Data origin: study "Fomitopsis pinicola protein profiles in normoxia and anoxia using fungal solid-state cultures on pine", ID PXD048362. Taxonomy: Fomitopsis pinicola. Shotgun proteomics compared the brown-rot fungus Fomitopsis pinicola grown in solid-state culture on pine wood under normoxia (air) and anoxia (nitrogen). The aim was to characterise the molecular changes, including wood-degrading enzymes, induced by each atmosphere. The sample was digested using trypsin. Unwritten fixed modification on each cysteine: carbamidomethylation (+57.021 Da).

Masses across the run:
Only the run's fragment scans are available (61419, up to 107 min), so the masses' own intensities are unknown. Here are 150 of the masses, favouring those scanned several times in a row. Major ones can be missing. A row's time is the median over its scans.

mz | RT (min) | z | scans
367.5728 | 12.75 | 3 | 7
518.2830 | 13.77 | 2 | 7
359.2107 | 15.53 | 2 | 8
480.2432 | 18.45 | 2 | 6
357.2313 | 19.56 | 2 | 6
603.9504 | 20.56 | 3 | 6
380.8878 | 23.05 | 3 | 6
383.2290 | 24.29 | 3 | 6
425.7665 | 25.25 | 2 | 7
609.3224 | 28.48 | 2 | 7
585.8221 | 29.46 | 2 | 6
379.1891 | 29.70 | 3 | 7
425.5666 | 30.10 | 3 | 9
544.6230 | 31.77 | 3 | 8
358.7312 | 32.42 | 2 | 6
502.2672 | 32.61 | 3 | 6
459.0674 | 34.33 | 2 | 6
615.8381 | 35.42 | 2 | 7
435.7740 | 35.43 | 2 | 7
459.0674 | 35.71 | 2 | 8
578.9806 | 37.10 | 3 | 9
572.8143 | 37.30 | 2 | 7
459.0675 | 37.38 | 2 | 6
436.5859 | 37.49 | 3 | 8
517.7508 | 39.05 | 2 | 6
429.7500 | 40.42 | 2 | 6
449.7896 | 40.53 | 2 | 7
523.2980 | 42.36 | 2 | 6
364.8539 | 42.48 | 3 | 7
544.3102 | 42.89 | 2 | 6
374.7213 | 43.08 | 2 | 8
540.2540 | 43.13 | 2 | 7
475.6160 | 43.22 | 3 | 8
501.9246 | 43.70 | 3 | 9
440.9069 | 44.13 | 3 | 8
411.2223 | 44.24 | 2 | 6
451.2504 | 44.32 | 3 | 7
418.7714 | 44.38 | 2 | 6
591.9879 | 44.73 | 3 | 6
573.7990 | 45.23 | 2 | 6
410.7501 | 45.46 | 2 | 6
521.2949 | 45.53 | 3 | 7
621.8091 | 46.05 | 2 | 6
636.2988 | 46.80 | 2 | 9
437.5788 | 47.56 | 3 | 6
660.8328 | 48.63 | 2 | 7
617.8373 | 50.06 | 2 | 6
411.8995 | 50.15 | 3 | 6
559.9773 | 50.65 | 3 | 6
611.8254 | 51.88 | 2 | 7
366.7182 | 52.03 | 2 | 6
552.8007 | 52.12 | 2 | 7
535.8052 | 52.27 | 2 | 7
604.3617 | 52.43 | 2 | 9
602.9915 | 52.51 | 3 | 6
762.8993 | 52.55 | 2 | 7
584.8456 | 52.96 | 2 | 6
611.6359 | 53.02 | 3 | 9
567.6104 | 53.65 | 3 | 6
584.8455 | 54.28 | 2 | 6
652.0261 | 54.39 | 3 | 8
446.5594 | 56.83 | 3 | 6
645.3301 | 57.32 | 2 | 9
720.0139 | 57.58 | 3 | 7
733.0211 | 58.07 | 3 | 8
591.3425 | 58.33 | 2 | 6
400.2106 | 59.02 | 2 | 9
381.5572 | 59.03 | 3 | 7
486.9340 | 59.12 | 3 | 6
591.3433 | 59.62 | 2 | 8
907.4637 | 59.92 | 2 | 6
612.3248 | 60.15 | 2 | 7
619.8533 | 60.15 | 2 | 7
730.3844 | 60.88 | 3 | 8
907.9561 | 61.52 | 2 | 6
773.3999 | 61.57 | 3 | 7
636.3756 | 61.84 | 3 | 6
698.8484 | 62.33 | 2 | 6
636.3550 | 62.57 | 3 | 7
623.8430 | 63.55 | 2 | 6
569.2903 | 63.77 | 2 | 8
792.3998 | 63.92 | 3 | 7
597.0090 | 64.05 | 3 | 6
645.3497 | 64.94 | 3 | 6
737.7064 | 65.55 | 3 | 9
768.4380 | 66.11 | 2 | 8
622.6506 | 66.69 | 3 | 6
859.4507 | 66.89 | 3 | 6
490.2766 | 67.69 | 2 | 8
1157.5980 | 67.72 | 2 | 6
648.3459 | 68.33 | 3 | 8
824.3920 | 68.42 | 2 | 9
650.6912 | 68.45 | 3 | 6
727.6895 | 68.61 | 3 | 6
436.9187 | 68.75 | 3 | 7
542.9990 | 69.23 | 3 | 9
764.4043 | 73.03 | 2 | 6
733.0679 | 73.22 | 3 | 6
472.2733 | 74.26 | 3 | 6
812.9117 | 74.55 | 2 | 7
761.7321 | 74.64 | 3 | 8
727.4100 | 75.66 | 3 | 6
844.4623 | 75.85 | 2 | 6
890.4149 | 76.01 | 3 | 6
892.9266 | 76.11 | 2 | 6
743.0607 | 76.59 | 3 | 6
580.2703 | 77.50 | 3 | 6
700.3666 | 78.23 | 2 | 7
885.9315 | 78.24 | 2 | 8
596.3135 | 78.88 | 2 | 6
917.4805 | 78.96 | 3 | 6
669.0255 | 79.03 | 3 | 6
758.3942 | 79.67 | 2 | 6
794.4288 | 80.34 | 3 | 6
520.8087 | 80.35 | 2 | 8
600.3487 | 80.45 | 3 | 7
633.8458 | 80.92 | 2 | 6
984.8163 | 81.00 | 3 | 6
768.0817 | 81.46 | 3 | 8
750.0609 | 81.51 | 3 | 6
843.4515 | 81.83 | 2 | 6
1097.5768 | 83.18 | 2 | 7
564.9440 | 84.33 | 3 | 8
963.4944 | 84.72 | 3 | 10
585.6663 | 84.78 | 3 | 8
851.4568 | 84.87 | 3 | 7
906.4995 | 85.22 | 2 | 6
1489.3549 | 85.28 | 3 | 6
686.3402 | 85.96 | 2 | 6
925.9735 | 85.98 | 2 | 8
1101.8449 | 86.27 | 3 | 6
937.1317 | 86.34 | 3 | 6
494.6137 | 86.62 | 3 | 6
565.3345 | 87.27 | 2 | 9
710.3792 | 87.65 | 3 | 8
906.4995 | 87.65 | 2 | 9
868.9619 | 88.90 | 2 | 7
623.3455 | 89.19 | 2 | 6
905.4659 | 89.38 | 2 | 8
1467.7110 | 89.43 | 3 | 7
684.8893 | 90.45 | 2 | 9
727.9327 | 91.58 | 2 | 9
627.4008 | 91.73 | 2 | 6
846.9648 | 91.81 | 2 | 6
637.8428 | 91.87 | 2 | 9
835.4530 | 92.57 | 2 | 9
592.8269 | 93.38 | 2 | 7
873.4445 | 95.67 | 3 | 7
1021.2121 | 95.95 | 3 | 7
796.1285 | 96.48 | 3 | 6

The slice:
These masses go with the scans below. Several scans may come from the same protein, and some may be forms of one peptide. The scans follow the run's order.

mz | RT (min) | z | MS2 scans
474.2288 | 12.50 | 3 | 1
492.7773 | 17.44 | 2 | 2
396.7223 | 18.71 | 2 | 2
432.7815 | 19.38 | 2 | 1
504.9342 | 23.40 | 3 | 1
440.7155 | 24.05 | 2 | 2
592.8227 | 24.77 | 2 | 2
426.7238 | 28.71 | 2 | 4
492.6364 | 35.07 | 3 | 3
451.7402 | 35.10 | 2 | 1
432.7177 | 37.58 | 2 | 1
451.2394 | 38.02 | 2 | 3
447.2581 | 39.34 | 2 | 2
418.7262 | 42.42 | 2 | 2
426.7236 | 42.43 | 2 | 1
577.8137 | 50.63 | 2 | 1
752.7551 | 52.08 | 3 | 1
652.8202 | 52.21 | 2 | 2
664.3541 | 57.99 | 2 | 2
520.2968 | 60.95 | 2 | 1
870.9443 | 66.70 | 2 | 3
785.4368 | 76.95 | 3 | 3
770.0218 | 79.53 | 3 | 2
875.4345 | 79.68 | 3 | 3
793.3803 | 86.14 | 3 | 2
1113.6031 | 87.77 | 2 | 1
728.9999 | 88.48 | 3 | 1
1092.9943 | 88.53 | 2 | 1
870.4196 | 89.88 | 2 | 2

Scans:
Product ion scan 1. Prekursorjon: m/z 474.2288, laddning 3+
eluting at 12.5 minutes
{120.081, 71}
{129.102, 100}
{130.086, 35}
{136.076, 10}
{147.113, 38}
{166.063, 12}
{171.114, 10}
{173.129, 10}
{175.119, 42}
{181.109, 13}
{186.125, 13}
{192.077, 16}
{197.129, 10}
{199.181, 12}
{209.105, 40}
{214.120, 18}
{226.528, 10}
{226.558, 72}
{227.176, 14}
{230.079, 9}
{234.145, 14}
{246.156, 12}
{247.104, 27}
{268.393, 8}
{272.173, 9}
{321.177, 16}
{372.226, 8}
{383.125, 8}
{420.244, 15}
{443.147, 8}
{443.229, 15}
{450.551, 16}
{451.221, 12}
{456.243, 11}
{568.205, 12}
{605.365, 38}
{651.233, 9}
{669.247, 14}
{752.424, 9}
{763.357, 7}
Top hit: AHEDDTFGKVSSK (0.99)
From: LCCL domain-containing protein (FOMPIDRAFT_1046382, S8EFQ3, Fomitopsis schrenkii)
Annotation: y1-H2O 129.10, immonium F 120.08, b2 209.11, y6 605.37, y1 147.11, y1-NH3 130.09, y3 321.18, y12^3 450.55, y4 420.24, y2 234.15, b6 669.25, a2 181.11, b5 568.21, b6-H2O 651.23, y7 752.42, GKVS internal 372.23

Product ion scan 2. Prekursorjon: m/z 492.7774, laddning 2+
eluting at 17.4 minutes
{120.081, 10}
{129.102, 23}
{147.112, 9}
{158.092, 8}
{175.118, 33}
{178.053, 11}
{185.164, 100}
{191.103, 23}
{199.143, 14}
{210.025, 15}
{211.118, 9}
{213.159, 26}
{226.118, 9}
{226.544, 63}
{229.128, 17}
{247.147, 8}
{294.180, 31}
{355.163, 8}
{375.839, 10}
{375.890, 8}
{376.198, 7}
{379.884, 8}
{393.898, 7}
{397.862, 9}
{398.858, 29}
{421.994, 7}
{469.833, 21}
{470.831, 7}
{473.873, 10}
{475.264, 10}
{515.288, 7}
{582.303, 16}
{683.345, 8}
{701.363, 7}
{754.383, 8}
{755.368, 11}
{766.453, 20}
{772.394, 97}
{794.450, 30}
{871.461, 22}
Top hit: LVARPQETA (0.98)
From: Enoyl reductase (ER) domain-containing protein (FOMPIDRAFT_1156177, S8EMH1, Fomitopsis schrenkii)
Annotation: a2 185.16, y7 772.39, b7 794.45, b2 213.16, y2 191.10, y8 871.46, a7 766.45, y7-NH3 755.37, PQ internal 226.12, y7-H2O 754.38, y6-H2O 683.35, PQE internal 355.16, y6 701.36

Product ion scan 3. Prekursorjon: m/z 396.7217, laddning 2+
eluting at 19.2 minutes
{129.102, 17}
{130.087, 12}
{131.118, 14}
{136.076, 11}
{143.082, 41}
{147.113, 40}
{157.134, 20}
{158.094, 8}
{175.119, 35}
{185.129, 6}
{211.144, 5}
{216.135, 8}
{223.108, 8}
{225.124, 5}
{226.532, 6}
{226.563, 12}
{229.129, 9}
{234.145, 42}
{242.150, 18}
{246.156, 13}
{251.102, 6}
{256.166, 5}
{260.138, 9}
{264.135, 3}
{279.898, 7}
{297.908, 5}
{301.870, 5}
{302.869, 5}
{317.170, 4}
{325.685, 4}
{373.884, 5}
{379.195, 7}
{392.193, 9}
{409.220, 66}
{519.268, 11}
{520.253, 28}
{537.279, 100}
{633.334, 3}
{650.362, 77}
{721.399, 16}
Top hit: AALQYAR (0.99)
From: Amidohydrolase-related domain-containing protein (FOMPIDRAFT_85725, S8E1X4, Fomitopsis schrenkii)
Annotation: y4 537.28, y5 650.36, y3 409.22, b2 143.08, y1 175.12, y4-NH3 520.25, AL-CO internal 157.13, LQ internal 242.15, y6 721.40, y2 246.16, y4-H2O 519.27, immonium Y 136.08, y2-NH3 229.13, y3-NH3 392.19, y1-NH3 158.09, AL internal 185.13, b3 256.17, y5^2 325.69, y5-NH3^2 317.17, y5-NH3 633.33

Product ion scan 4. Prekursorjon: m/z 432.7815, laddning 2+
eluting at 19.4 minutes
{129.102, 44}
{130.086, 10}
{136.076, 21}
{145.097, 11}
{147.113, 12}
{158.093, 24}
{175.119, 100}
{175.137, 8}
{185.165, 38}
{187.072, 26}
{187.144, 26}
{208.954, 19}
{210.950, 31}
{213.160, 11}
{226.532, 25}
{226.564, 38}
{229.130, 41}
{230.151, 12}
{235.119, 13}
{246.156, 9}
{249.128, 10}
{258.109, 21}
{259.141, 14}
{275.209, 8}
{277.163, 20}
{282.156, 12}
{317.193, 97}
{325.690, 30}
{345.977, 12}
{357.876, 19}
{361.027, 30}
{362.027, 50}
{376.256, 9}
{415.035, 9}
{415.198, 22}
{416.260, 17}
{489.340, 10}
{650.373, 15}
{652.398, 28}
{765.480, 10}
Top hit: VLYLTKK (0.95)
From: Enoyl reductase (ER) domain-containing protein (FOMPIDRAFT_1156177, S8EMH1, Fomitopsis schrenkii)
Annotation: y1-H2O 129.10, a2 185.17, y5 652.40, immonium Y 136.08, y1 147.11, b2 213.16, y4 489.34, y6 765.48, y1-NH3 130.09, y3 376.26, y2 275.21

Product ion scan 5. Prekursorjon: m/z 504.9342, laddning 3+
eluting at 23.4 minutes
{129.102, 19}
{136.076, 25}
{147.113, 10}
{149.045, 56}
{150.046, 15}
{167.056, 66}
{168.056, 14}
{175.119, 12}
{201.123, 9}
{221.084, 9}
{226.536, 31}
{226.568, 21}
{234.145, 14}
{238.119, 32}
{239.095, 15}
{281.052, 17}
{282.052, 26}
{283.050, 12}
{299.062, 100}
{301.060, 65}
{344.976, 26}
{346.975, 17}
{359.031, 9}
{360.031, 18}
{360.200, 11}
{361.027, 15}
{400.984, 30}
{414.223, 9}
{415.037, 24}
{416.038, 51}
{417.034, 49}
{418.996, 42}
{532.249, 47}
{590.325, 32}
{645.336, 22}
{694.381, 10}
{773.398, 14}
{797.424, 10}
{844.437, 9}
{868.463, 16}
Top hit: GDRVLAQGAIGDNAR (0.99)
From: Enoyl reductase (ER) domain-containing protein (FOMPIDRAFT_1156177, S8EMH1, Fomitopsis schrenkii)
Annotation: y5 532.25, y4^2 238.12, y6 645.34, b9 868.46, y8 773.40, y1 175.12, y3 360.20, b8 797.42

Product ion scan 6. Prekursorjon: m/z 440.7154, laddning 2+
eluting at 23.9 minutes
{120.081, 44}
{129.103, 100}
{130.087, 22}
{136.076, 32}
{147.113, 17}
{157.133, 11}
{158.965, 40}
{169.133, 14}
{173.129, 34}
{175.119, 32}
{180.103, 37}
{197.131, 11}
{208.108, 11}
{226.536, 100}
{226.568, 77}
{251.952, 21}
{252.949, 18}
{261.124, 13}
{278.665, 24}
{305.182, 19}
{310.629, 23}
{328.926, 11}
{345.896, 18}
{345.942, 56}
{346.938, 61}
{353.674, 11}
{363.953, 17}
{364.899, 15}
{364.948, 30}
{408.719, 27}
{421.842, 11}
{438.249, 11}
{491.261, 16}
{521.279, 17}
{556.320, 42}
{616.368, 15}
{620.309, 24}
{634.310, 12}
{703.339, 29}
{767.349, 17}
Top hit: LM[+15.9949]EWGTK (0.90)
From: Amidohydrolase-related domain-containing protein (FOMPIDRAFT_85725, S8E1X4, Fomitopsis schrenkii)
Annotation: y1-H2O 129.10, y6-CH4SO 703.34, precursor-CH4SO^2 408.72, y5 620.31, y1-NH3 130.09, y3 305.18, y1 147.11, y6 767.35, y4 491.26, b2 261.12

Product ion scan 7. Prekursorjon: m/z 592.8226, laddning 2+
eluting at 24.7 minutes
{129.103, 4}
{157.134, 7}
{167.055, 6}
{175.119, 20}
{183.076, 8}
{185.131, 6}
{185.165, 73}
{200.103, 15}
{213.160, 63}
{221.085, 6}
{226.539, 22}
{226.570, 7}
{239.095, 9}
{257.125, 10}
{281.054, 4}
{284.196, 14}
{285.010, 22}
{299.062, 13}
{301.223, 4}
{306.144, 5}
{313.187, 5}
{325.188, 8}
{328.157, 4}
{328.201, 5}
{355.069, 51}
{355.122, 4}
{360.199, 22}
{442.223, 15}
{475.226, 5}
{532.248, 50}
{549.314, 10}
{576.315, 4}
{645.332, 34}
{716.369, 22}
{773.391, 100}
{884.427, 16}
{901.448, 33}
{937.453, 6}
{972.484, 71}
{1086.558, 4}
Relative to scan 5, the neutral mass is about 328.15 Da lighter. The peaks in common include that scan's y1, y3, y5, y6 and y8.
Top hit: VLAQGAIGDNAR (0.99)
From: Enoyl reductase (ER) domain-containing protein (FOMPIDRAFT_1156177, S8EMH1, Fomitopsis schrenkii)
Annotation: y8 773.39, a2 185.17, y10 972.48, b2 213.16, y5 532.25, y6 645.33, y9 901.45, y7 716.37, y3 360.20, y1 175.12, y9-NH3 884.43, AQ internal 200.10, y9-H2O^2 442.22, b3 284.20, AQG internal 257.13, y4 475.23, LAQ internal 313.19

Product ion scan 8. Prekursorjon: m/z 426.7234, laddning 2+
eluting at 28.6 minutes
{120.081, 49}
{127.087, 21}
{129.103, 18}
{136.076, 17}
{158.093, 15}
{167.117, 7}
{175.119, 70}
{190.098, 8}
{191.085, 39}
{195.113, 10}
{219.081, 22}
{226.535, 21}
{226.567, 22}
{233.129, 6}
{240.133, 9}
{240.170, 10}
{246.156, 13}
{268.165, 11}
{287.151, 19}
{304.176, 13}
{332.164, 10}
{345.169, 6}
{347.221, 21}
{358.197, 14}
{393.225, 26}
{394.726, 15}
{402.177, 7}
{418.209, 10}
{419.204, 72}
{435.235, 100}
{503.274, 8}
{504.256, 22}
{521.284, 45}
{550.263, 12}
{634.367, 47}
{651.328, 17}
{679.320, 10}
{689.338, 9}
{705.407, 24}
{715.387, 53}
Top hit: M[+15.9949]ALQFAR (0.99)
From: Amidohydrolase-related domain-containing protein (FOMPIDRAFT_85725, S8E1X4, Fomitopsis schrenkii)
Annotation: y1 175.12, immonium F 120.08, y5 634.37, y4 521.28, a2 191.09, y3 393.23, y6 705.41, b2 219.08, y4-NH3 504.26, precursor-CH4SO^2 394.73, y1-NH3 158.09, y2 246.16, b3-CH4SO 268.17, b3 332.16, precursor-NH3^2 418.21, y4-H2O 503.27

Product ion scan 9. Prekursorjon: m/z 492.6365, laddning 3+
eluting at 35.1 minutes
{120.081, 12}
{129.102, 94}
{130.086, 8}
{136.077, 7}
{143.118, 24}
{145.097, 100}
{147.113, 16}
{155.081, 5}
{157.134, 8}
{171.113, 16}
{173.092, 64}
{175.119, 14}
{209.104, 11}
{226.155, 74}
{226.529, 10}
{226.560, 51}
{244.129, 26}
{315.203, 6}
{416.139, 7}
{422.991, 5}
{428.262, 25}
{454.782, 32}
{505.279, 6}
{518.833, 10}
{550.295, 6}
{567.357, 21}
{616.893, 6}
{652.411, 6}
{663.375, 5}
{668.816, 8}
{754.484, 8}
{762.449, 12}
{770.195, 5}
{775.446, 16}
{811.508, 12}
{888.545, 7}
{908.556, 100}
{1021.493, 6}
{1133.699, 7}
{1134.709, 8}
Top hit: TAAVPKPGPGQILVK (0.99)
From: Enoyl reductase (ER) domain-containing protein (FOMPIDRAFT_1156177, S8EMH1, Fomitopsis schrenkii)
Annotation: a2 145.10, y9 908.56, y1-H2O 129.10, PK internal 226.16, b2 173.09, y9^2 454.78, b3 244.13, AV-CO internal 143.12, y11^2 567.36, AV internal 171.11, y1 147.11, y8 811.51, y10^2 518.83, y1-NH3 130.09, y7 754.48, y11 iso1 1134.71, y11 1133.70, y12^2 616.89, PGPGQI internal 550.30, y13^2 652.41, b2-H2O 155.08

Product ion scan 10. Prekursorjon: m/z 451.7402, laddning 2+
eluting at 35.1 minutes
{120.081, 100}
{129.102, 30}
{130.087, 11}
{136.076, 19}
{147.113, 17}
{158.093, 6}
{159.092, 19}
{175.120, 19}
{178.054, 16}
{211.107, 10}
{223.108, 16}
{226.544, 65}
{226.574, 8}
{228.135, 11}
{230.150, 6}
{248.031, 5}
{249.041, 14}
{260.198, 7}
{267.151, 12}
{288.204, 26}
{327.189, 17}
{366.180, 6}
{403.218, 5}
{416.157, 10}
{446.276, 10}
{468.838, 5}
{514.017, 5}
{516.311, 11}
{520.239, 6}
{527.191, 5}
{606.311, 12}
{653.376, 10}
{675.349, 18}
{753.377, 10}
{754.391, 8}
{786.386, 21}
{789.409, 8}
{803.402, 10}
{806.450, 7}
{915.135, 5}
Top hit: VQNDWLK (0.99)
From: LCCL domain-containing protein (FOMPIDRAFT_1046382, S8EFQ3, Fomitopsis schrenkii)
Annotation: y1-H2O 129.10, y6-NH3 786.39, immonium W 159.09, y5 675.35, y1 147.11, b2 228.14, y1-NH3 130.09, y6 803.40, NDW internal 416.16, y3 446.28, b2-NH3 211.11, y2 260.20

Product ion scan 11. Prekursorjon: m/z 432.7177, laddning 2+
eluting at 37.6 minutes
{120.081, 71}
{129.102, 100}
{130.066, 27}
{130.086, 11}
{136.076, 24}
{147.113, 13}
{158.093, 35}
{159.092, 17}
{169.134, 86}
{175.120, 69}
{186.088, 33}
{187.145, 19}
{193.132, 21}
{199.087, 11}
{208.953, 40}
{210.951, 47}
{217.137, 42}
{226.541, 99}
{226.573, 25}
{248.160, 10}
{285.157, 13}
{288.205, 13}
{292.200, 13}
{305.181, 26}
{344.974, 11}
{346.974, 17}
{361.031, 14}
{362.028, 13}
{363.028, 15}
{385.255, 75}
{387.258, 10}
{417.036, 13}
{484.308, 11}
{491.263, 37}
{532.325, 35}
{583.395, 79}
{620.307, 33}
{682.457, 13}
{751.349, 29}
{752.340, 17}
Relative to scan 6, this peptide measures about 16.00 Da lighter. The peaks in common include scan 6's y1, y3, y4 and y5. Shifted by that mass: that scan's y6 to 751.35.
Top hit: LMEWGTK (0.99)
From: Amidohydrolase-related domain-containing protein (FOMPIDRAFT_85725, S8E1X4, Fomitopsis schrenkii)
Annotation: y1-H2O 129.10, a2 217.14, y4 491.26, y5 620.31, y6 751.35, y3 305.18, immonium W 159.09, y1 147.11, y1-NH3 130.09, y2 248.16

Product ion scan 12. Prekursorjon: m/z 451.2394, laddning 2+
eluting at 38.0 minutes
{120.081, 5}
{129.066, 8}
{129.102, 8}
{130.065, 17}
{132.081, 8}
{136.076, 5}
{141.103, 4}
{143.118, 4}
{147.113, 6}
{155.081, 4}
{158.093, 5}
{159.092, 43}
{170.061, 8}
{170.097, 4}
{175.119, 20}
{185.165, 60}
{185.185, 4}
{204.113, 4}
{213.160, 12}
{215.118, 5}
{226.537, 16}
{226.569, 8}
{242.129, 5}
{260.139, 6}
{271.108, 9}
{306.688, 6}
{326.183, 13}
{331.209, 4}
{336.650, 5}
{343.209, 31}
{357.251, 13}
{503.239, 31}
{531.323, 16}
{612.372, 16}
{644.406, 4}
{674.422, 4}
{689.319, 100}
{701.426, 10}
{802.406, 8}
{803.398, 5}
Top hit: VIWCPAR (0.99)
From: Amidohydrolase-related domain-containing protein (FOMPIDRAFT_85725, S8E1X4, Fomitopsis schrenkii)
Annotation: y5 689.32, a2 185.17, immonium W 159.09, y4 503.24, y3 343.21, y1 175.12, y3-NH3 326.18, b2 213.16, y6 802.41, y5-NH3^2 336.65, y1-NH3 158.09
Apparently also in the isolation window: AGAGLSLVGR, 2+, precursor 450.77. Ions: b2 129.07, y3 331.21, y5 531.32, y6 644.41, y7 701.43

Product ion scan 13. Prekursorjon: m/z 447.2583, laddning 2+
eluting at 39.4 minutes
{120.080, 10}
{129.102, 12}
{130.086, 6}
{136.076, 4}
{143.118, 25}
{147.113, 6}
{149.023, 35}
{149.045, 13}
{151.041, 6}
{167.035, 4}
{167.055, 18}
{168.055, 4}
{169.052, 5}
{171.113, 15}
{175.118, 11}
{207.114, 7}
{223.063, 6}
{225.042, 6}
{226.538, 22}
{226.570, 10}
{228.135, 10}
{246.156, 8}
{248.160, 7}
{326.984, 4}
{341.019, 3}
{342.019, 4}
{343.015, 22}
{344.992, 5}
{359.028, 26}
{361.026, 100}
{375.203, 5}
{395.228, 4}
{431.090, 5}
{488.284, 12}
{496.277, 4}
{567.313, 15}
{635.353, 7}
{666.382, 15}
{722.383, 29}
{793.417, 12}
Top hit: GGIVATFTK (0.90)
From: Amidohydrolase-related domain-containing protein (FOMPIDRAFT_85725, S8E1X4, Fomitopsis schrenkii)
Annotation: y6 666.38, y5 567.31, y1-H2O 129.10, b3 228.14, immonium F 120.08, y2 248.16, y1 147.11, y1-NH3 130.09, y3 395.23, y4 496.28
Apparently also in the isolation window: VASFLEAR, 2+, precursor 446.75. Ions: b2 171.11, y1 175.12, y2 246.16, y4 488.28, y5 635.35, y6 722.38, y7 793.42

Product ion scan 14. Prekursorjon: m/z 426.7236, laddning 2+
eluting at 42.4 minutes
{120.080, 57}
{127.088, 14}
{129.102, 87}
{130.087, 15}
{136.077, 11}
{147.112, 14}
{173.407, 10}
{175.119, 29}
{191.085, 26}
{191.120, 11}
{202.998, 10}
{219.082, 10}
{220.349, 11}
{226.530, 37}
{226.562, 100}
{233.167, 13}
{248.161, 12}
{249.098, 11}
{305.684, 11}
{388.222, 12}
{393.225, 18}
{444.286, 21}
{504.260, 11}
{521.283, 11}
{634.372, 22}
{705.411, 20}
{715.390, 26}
The same precursor as scan 8, but 14 min later. The peaks in common include scan 8's b2, y1, y3, y4, y5 and y6.
Top hit: M[+15.9949]ALQFAR (0.99)
From: Amidohydrolase-related domain-containing protein (FOMPIDRAFT_85725, S8E1X4, Fomitopsis schrenkii)
Annotation: immonium F 120.08, y1 175.12, a2 191.09, y5 634.37, y6 705.41, y3 393.23, y4 521.28, y4-NH3 504.26, b2 219.08

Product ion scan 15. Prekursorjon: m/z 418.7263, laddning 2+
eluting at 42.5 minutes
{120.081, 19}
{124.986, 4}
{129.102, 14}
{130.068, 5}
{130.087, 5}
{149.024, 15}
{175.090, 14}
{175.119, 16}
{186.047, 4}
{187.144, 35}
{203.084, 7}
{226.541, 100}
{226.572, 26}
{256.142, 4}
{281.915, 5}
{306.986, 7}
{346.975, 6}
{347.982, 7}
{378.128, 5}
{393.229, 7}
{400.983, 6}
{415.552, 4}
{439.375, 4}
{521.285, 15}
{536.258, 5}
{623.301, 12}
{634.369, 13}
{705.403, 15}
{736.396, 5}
Relative to scan 8, this peptide measures about 15.99 Da lighter. Recurring here: that scan's y1, y3, y4, y5 and y6. Shifted by that mass: scan 8's b2 to 203.08.
Top hit: MALQFAR (0.99)
From: Amidohydrolase-related domain-containing protein (FOMPIDRAFT_85725, S8E1X4, Fomitopsis schrenkii)
Annotation: immonium F 120.08, y1 175.12, y4 521.29, y6 705.40, a2 175.09, y5 634.37, y3 393.23, b2 203.08

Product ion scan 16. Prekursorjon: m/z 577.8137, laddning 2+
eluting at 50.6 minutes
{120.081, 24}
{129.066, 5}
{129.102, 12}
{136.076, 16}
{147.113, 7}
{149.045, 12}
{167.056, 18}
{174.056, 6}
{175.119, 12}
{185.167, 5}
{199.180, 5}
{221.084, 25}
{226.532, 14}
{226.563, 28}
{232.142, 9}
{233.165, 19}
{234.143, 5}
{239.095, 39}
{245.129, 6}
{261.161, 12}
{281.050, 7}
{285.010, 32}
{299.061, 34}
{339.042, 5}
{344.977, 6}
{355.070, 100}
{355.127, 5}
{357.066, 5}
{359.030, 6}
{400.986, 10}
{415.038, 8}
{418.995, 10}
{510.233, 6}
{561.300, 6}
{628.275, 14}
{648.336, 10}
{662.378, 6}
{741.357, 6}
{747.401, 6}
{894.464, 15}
Top hit: IFFVTNNATK (0.85)
From: 4-nitrophenylphosphatase (FOMPIDRAFT_1038163, S8DYZ2, Fomitopsis schrenkii)
Annotation: immonium F 120.08, a2 233.17, y8 894.46, b2 261.16, y1-H2O 129.10, y6 648.34, y1 147.11, y7 747.40

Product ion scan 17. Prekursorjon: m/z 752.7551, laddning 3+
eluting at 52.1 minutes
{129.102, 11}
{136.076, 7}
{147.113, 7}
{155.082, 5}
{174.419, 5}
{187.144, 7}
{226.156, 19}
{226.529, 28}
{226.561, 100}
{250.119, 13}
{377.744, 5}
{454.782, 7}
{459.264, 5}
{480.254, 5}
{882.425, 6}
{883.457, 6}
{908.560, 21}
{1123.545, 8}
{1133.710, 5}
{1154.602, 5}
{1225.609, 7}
Compared with scan 9, this peptide measures about 780.36 Da heavier. Recurring here: scan 9's y1, y9, y9^2 and y11.
Top hit: NGPFEVHTAAVPKPGPGQILVK (0.60)
From: Enoyl reductase (ER) domain-containing protein (FOMPIDRAFT_1156177, S8EMH1, Fomitopsis schrenkii), if the peptide is right
Annotation: y9 908.56, y1-H2O 129.10, b11 1123.55, y9^2 454.78, y1 147.11, b8 882.43, y11 1133.71, y7^2 377.74

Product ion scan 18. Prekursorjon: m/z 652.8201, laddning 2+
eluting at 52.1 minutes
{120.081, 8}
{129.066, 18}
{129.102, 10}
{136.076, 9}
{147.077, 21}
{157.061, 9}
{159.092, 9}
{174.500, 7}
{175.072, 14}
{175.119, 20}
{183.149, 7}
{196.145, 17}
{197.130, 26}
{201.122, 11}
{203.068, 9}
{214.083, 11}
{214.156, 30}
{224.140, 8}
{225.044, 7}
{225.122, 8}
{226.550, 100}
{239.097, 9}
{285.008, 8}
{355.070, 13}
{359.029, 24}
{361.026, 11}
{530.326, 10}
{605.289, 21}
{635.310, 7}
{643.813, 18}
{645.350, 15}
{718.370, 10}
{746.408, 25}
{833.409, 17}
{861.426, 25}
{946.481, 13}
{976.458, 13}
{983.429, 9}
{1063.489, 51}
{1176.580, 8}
Top hit: QLSDDTDELLR (0.99)
From: LCCL domain-containing protein (FOMPIDRAFT_1046382, S8EFQ3, Fomitopsis schrenkii)
Annotation: y9 1063.49, a2 214.16, y7 861.43, y6 746.41, y1 175.12, precursor-H2O^2 643.81, y5 645.35, y8 976.46, y4 530.33, y10 1176.58, b2-NH3 225.12, b2-H2O 224.14

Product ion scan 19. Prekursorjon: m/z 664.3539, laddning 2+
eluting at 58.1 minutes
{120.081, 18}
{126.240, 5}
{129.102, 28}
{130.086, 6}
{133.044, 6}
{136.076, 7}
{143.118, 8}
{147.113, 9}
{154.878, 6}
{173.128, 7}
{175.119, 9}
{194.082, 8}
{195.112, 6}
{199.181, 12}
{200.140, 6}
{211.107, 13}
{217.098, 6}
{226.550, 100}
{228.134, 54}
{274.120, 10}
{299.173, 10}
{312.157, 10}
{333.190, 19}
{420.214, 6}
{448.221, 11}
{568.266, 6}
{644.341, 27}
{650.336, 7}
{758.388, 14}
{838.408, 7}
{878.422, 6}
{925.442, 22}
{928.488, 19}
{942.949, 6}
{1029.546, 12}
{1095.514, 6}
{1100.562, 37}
Top hit: VQATGLNPVDWK (0.99)
From: Enoyl reductase (ER) domain-containing protein (FOMPIDRAFT_1156177, S8EMH1, Fomitopsis schrenkii)
Annotation: b2 228.13, y10 1100.56, y1-H2O 129.10, y5 644.34, y2 333.19, y8 928.49, y6 758.39, b2-NH3 211.11, y9 1029.55, y3 448.22, PVD internal 312.16, b3 299.17, y1 147.11, y1-NH3 130.09, a2 200.14

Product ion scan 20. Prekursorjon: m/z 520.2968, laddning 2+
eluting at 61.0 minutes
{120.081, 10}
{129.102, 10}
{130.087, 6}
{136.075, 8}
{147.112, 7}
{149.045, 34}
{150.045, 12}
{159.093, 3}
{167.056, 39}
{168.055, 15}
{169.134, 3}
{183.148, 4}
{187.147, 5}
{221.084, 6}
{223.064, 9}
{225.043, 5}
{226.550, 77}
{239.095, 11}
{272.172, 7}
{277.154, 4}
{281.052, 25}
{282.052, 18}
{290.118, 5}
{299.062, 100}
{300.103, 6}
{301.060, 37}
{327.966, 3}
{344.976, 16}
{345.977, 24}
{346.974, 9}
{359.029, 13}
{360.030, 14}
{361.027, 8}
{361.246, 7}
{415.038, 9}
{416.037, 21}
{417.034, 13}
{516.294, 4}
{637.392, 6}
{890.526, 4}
Top hit: MGTLYLTIK (0.90)
From: LCCL domain-containing protein (FOMPIDRAFT_1046382, S8EFQ3, Fomitopsis schrenkii)
Annotation: y1-H2O 129.10, immonium Y 136.08, y1 147.11, y3 361.25, y5 637.39, y1-NH3 130.09, b3 290.12, y8-H2O 890.53

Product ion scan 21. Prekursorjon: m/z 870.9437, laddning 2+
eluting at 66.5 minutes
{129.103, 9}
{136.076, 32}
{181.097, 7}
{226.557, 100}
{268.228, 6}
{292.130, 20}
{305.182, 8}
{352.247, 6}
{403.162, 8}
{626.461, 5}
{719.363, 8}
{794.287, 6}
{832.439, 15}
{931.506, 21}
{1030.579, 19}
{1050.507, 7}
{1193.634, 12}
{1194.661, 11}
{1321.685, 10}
Top hit: GAYQQYVVLEADVSAK (0.99)
From: Enoyl reductase (ER) domain-containing protein (FOMPIDRAFT_1156177, S8EMH1, Fomitopsis schrenkii)
Annotation: immonium Y 136.08, y9 931.51, b3 292.13, y10 1030.58, y8 832.44, y11 1193.63, y12 1321.69, y1-H2O 129.10, b4-NH3 403.16, y3 305.18, y7 719.36

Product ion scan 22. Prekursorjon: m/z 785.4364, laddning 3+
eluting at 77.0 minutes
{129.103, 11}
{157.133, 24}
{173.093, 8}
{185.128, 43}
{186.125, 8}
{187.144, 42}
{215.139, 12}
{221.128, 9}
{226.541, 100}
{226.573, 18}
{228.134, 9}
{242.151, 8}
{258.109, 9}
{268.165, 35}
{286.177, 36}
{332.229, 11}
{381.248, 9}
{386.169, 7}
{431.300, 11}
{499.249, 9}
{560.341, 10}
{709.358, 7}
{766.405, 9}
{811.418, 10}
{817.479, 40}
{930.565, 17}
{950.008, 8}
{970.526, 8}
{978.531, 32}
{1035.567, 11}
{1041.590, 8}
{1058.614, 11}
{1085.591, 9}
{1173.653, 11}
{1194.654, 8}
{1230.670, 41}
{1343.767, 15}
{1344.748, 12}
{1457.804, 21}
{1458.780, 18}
Top hit: LATLGGAEALNLGDQIGSIEVGKK (0.99)
From: Amidohydrolase-related domain-containing protein (FOMPIDRAFT_85725, S8E1X4, Fomitopsis schrenkii)
Annotation: b2 185.13, TL-CO internal 187.14, y12 1230.67, y8 817.48, b3 286.18, b3-H2O 268.17, y20^2 978.53, a2 157.13, y14 1457.80, y9 930.57, y13 1343.77, TL internal 215.14, y10 1058.61, y1-H2O 129.10, y4 431.30, y3 332.23, y11 1173.65, y5 560.34, b4-H2O 381.25, b9-H2O 766.41, LN internal 228.13, y22^2 1085.59, GAE internal 258.11, GK internal 186.13, y10-NH3 1041.59, QI internal 242.15, y19^2 950.01, AT internal 173.09

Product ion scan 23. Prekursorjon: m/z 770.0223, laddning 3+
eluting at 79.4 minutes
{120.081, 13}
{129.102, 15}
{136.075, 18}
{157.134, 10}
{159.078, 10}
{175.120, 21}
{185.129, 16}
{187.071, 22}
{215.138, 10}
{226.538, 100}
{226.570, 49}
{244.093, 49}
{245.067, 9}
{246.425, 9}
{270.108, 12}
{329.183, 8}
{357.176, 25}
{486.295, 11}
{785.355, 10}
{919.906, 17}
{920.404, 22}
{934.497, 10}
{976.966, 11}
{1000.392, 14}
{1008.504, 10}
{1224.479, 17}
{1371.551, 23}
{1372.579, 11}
Top hit: DAGLLGPDVVFSHCNCLYDR (0.90)
From: Amidohydrolase-related domain-containing protein (FOMPIDRAFT_85725, S8E1X4, Fomitopsis schrenkii)
Annotation: b3 244.09, b4 357.18, y10 1371.55, b2 187.07, y15^2 iso1 920.40, y1 175.12, immonium Y 136.08, y15^2 919.91, y9 1224.48, y7 1000.39, immonium F 120.08, GPD internal 270.11, a2 159.08, y12^2 785.36, a4 329.18

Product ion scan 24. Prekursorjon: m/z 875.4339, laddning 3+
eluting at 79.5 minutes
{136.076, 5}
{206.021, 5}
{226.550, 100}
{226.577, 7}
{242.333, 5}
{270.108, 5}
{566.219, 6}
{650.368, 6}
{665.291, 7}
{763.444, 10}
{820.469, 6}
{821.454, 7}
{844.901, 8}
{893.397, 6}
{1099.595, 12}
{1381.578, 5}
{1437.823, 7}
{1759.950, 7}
Top hit: HSLIAQIGPDLVADSDVEVVDCSGK (0.90)
From: Amidohydrolase-related domain-containing protein (FOMPIDRAFT_85725, S8E1X4, Fomitopsis schrenkii)
Annotation: b7 763.44, y6 665.29, y5 566.22, b8 820.47, y8 893.40, b6 650.37

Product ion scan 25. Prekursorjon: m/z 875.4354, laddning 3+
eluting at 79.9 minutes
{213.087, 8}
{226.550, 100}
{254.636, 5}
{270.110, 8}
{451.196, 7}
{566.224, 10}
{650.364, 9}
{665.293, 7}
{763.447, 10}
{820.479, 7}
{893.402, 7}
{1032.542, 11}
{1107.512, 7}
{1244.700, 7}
The same precursor as scan 24 and at about the same time. The peaks in common include that scan's b6, b7, b8, y5, y6 and y8.
Top hit: HSLIAQIGPDLVADSDVEVVDCSGK (0.90)
From: Amidohydrolase-related domain-containing protein (FOMPIDRAFT_85725, S8E1X4, Fomitopsis schrenkii)
Annotation: b10 1032.54, b7 763.45, y5 566.22, b6 650.36, GPD internal 270.11, PD internal 213.09, b8 820.48, y6 665.29, y10 1107.51, y8 893.40, b12 1244.70, y4 451.20

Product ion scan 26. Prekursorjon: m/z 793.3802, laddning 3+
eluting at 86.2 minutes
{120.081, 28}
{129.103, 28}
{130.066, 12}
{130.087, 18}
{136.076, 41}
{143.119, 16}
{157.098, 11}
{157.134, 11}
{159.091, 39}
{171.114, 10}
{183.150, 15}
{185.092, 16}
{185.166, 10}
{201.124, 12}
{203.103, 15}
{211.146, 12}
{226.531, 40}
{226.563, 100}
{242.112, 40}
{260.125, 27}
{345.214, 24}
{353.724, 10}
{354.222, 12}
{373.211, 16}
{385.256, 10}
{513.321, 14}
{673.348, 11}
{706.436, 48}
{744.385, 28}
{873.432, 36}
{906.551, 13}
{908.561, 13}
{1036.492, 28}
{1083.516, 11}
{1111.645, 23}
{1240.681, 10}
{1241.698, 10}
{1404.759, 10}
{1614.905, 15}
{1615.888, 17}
Top hit: EKLEEVWNQWYEACGAPRL (0.90)
From: Amidohydrolase-related domain-containing protein (FOMPIDRAFT_85725, S8E1X4, Fomitopsis schrenkii)
Annotation: immonium Y 136.08, immonium W 159.09, y8 873.43, y9 1036.49, y7 744.39, y5 513.32, y6 673.35, y3 385.26

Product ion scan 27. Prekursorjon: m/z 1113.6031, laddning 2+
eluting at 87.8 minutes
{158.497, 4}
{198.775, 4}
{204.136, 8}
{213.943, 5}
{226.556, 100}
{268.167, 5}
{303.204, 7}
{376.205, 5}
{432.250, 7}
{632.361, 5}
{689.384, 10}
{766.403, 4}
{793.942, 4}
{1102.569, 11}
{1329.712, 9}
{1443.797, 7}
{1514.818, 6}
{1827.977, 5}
Against scan 22, this peptide measures about 128.10 Da lighter. Shifted by that mass: that scan's y3 to 204.14 (y2 here), y4 to 303.20 (y3 here), y5 to 432.25 (y4 here), y8 to 689.38 (y7 here), y12 to 1102.57 (y11 here).
Top hit: LATLGGAEALNLGDQIGSIEVGK (0.90)
From: Amidohydrolase-related domain-containing protein (FOMPIDRAFT_85725, S8E1X4, Fomitopsis schrenkii)
Annotation: y11 1102.57, y7 689.38, y13 1329.71, y2 204.14, y4 432.25, y3 303.20, b3-H2O 268.17, y6 632.36, y19 1827.98, b9-H2O 766.40

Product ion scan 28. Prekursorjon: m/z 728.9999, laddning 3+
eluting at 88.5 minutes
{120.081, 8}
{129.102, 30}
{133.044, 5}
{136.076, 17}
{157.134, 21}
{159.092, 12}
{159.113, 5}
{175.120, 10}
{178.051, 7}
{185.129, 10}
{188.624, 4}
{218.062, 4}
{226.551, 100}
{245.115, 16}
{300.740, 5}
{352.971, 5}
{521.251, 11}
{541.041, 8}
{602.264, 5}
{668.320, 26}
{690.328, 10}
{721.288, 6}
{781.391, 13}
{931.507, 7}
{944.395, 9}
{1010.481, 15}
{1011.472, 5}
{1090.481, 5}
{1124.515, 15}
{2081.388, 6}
Top hit: CGLGVDCLSVNGGDIFSQMR (0.90)
From: Amidohydrolase-related domain-containing protein (FOMPIDRAFT_85725, S8E1X4, Fomitopsis schrenkii)
Annotation: y5 668.32, y9 1010.48, y10 1124.52, y6 781.39, y4 521.25, y1 175.12, b9-H2O 944.40, immonium F 120.08, b6 602.26, a1 133.04, b2 218.06

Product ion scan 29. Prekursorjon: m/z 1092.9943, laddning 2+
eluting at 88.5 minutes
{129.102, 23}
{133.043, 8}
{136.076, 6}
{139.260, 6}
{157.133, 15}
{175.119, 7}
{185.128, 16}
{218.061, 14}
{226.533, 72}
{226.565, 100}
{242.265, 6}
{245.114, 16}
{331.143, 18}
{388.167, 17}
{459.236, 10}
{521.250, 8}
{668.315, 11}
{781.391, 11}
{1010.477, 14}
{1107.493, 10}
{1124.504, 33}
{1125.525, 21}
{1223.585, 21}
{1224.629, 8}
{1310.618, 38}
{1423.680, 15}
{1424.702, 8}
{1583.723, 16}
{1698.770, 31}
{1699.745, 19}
Same neutral mass as scan 28, in a different charge state and at about the same time. Shared peaks include scan 28's b2, y1, y4, y5, y6, y9 and y10.
Top hit: CGLGVDCLSVNGGDIFSQMR (0.99)
From: Amidohydrolase-related domain-containing protein (FOMPIDRAFT_85725, S8E1X4, Fomitopsis schrenkii)
Annotation: y12 1310.62, y10 1124.50, y15 1698.77, y11 1223.59, b3 331.14, b4 388.17, y14 1583.72, y13 1423.68, y9 1010.48, b2 218.06, y6 781.39, y5 668.32, y10-NH3 1107.49, y4 521.25, a1 133.04, y1 175.12

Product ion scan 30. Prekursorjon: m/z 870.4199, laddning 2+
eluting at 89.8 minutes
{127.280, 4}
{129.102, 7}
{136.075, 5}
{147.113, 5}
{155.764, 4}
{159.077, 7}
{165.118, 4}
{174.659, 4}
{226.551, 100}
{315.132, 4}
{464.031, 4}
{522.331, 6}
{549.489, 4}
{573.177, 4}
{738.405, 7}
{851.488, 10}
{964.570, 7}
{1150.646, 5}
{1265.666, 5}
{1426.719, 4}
Top hit: GEQCDWLLSEYLVK (0.99)
From: Amidohydrolase-related domain-containing protein (FOMPIDRAFT_85725, S8E1X4, Fomitopsis schrenkii)
Annotation: y7 851.49, a2 159.08, y1-H2O 129.10, y6 738.41, y8 964.57, y4 522.33, immonium Y 136.08, y1 147.11, y9 1150.65, y10 1265.67, b3 315.13

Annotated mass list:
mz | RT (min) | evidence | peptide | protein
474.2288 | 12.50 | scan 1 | AHEDDTFGKVSSK | LCCL domain-containing protein (S8EFQ3)
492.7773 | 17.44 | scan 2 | LVARPQETA | Enoyl reductase (ER) domain-containing protein (S8EMH1)
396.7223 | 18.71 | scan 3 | AALQYAR | Amidohydrolase-related domain-containing protein (S8E1X4)
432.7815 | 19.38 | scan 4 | VLYLTKK | Enoyl reductase (ER) domain-containing protein (S8EMH1)
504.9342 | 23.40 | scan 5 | GDRVLAQGAIGDNAR | Enoyl reductase (ER) domain-containing protein (S8EMH1)
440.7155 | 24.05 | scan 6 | LM[+15.9949]EWGTK | Amidohydrolase-related domain-containing protein (S8E1X4)
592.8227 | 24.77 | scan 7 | VLAQGAIGDNAR | Enoyl reductase (ER) domain-containing protein (S8EMH1)
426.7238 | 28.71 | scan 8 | M[+15.9949]ALQFAR | Amidohydrolase-related domain-containing protein (S8E1X4)
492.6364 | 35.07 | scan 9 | TAAVPKPGPGQILVK | Enoyl reductase (ER) domain-containing protein (S8EMH1)
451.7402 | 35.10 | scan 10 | VQNDWLK | LCCL domain-containing protein (S8EFQ3)
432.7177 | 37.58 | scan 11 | LMEWGTK | Amidohydrolase-related domain-containing protein (S8E1X4)
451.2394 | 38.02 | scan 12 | VIWCPAR | Amidohydrolase-related domain-containing protein (S8E1X4)
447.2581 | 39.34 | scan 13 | GGIVATFTK | Amidohydrolase-related domain-containing protein (S8E1X4)
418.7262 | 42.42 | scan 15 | MALQFAR | Amidohydrolase-related domain-containing protein (S8E1X4)
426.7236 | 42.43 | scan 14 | M[+15.9949]ALQFAR | Amidohydrolase-related domain-containing protein (S8E1X4)
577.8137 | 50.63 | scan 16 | IFFVTNNATK | 4-nitrophenylphosphatase (S8DYZ2)
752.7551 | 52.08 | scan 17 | NGPFEVHTAAVPKPGPGQILVK (uncertain) | Enoyl reductase (ER) domain-containing protein (S8EMH1), if the peptide is right
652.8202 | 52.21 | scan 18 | QLSDDTDELLR | LCCL domain-containing protein (S8EFQ3)
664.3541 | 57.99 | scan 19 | VQATGLNPVDWK | Enoyl reductase (ER) domain-containing protein (S8EMH1)
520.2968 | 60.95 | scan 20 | MGTLYLTIK | LCCL domain-containing protein (S8EFQ3)
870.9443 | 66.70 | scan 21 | GAYQQYVVLEADVSAK | Enoyl reductase (ER) domain-containing protein (S8EMH1)
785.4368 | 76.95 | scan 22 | LATLGGAEALNLGDQIGSIEVGKK | Amidohydrolase-related domain-containing protein (S8E1X4)
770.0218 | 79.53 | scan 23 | DAGLLGPDVVFSHCNCLYDR | Amidohydrolase-related domain-containing protein (S8E1X4)
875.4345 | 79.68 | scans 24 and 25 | HSLIAQIGPDLVADSDVEVVDCSGK | Amidohydrolase-related domain-containing protein (S8E1X4)
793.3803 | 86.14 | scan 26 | EKLEEVWNQWYEACGAPRL | Amidohydrolase-related domain-containing protein (S8E1X4)
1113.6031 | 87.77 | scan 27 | LATLGGAEALNLGDQIGSIEVGK | Amidohydrolase-related domain-containing protein (S8E1X4)
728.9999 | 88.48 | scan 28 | CGLGVDCLSVNGGDIFSQMR | Amidohydrolase-related domain-containing protein (S8E1X4)
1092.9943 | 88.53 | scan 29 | CGLGVDCLSVNGGDIFSQMR | Amidohydrolase-related domain-containing protein (S8E1X4)
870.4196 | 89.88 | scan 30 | GEQCDWLLSEYLVK | Amidohydrolase-related domain-containing protein (S8E1X4)

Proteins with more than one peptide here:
- Scans 1, 10, 18 and 20: 4 peptides of LCCL domain-containing protein (FOMPIDRAFT_1046382, S8EFQ3, Fomitopsis schrenkii). These scans cover residues 21-31, 45-53, 88-100 and 109-115 of its 186 residues.
- Scans 2, 4, 5, 7, 9, 19 and 21: 7 peptides of Enoyl reductase (ER) domain-containing protein (FOMPIDRAFT_1156177, S8EMH1, Fomitopsis schrenkii). These scans cover residues 8-14, 22-48, 84-114 and 343-351 of its 351 residues. Scan 17 may belong here too.
- Scans 3, 6, 8, 11, 12, 13, 14, 15, 22, 23, 24, 25, 26, 27, 28, 29 and 30: 12 peptides of Amidohydrolase-related domain-containing protein (FOMPIDRAFT_85725, S8E1X4, Fomitopsis schrenkii). These scans cover residues 7-15, 31-55, 75-88, 146-152, 179-185, 215-221, 243-262, 307-333, 361-384 and 458-476 of its 476 residues.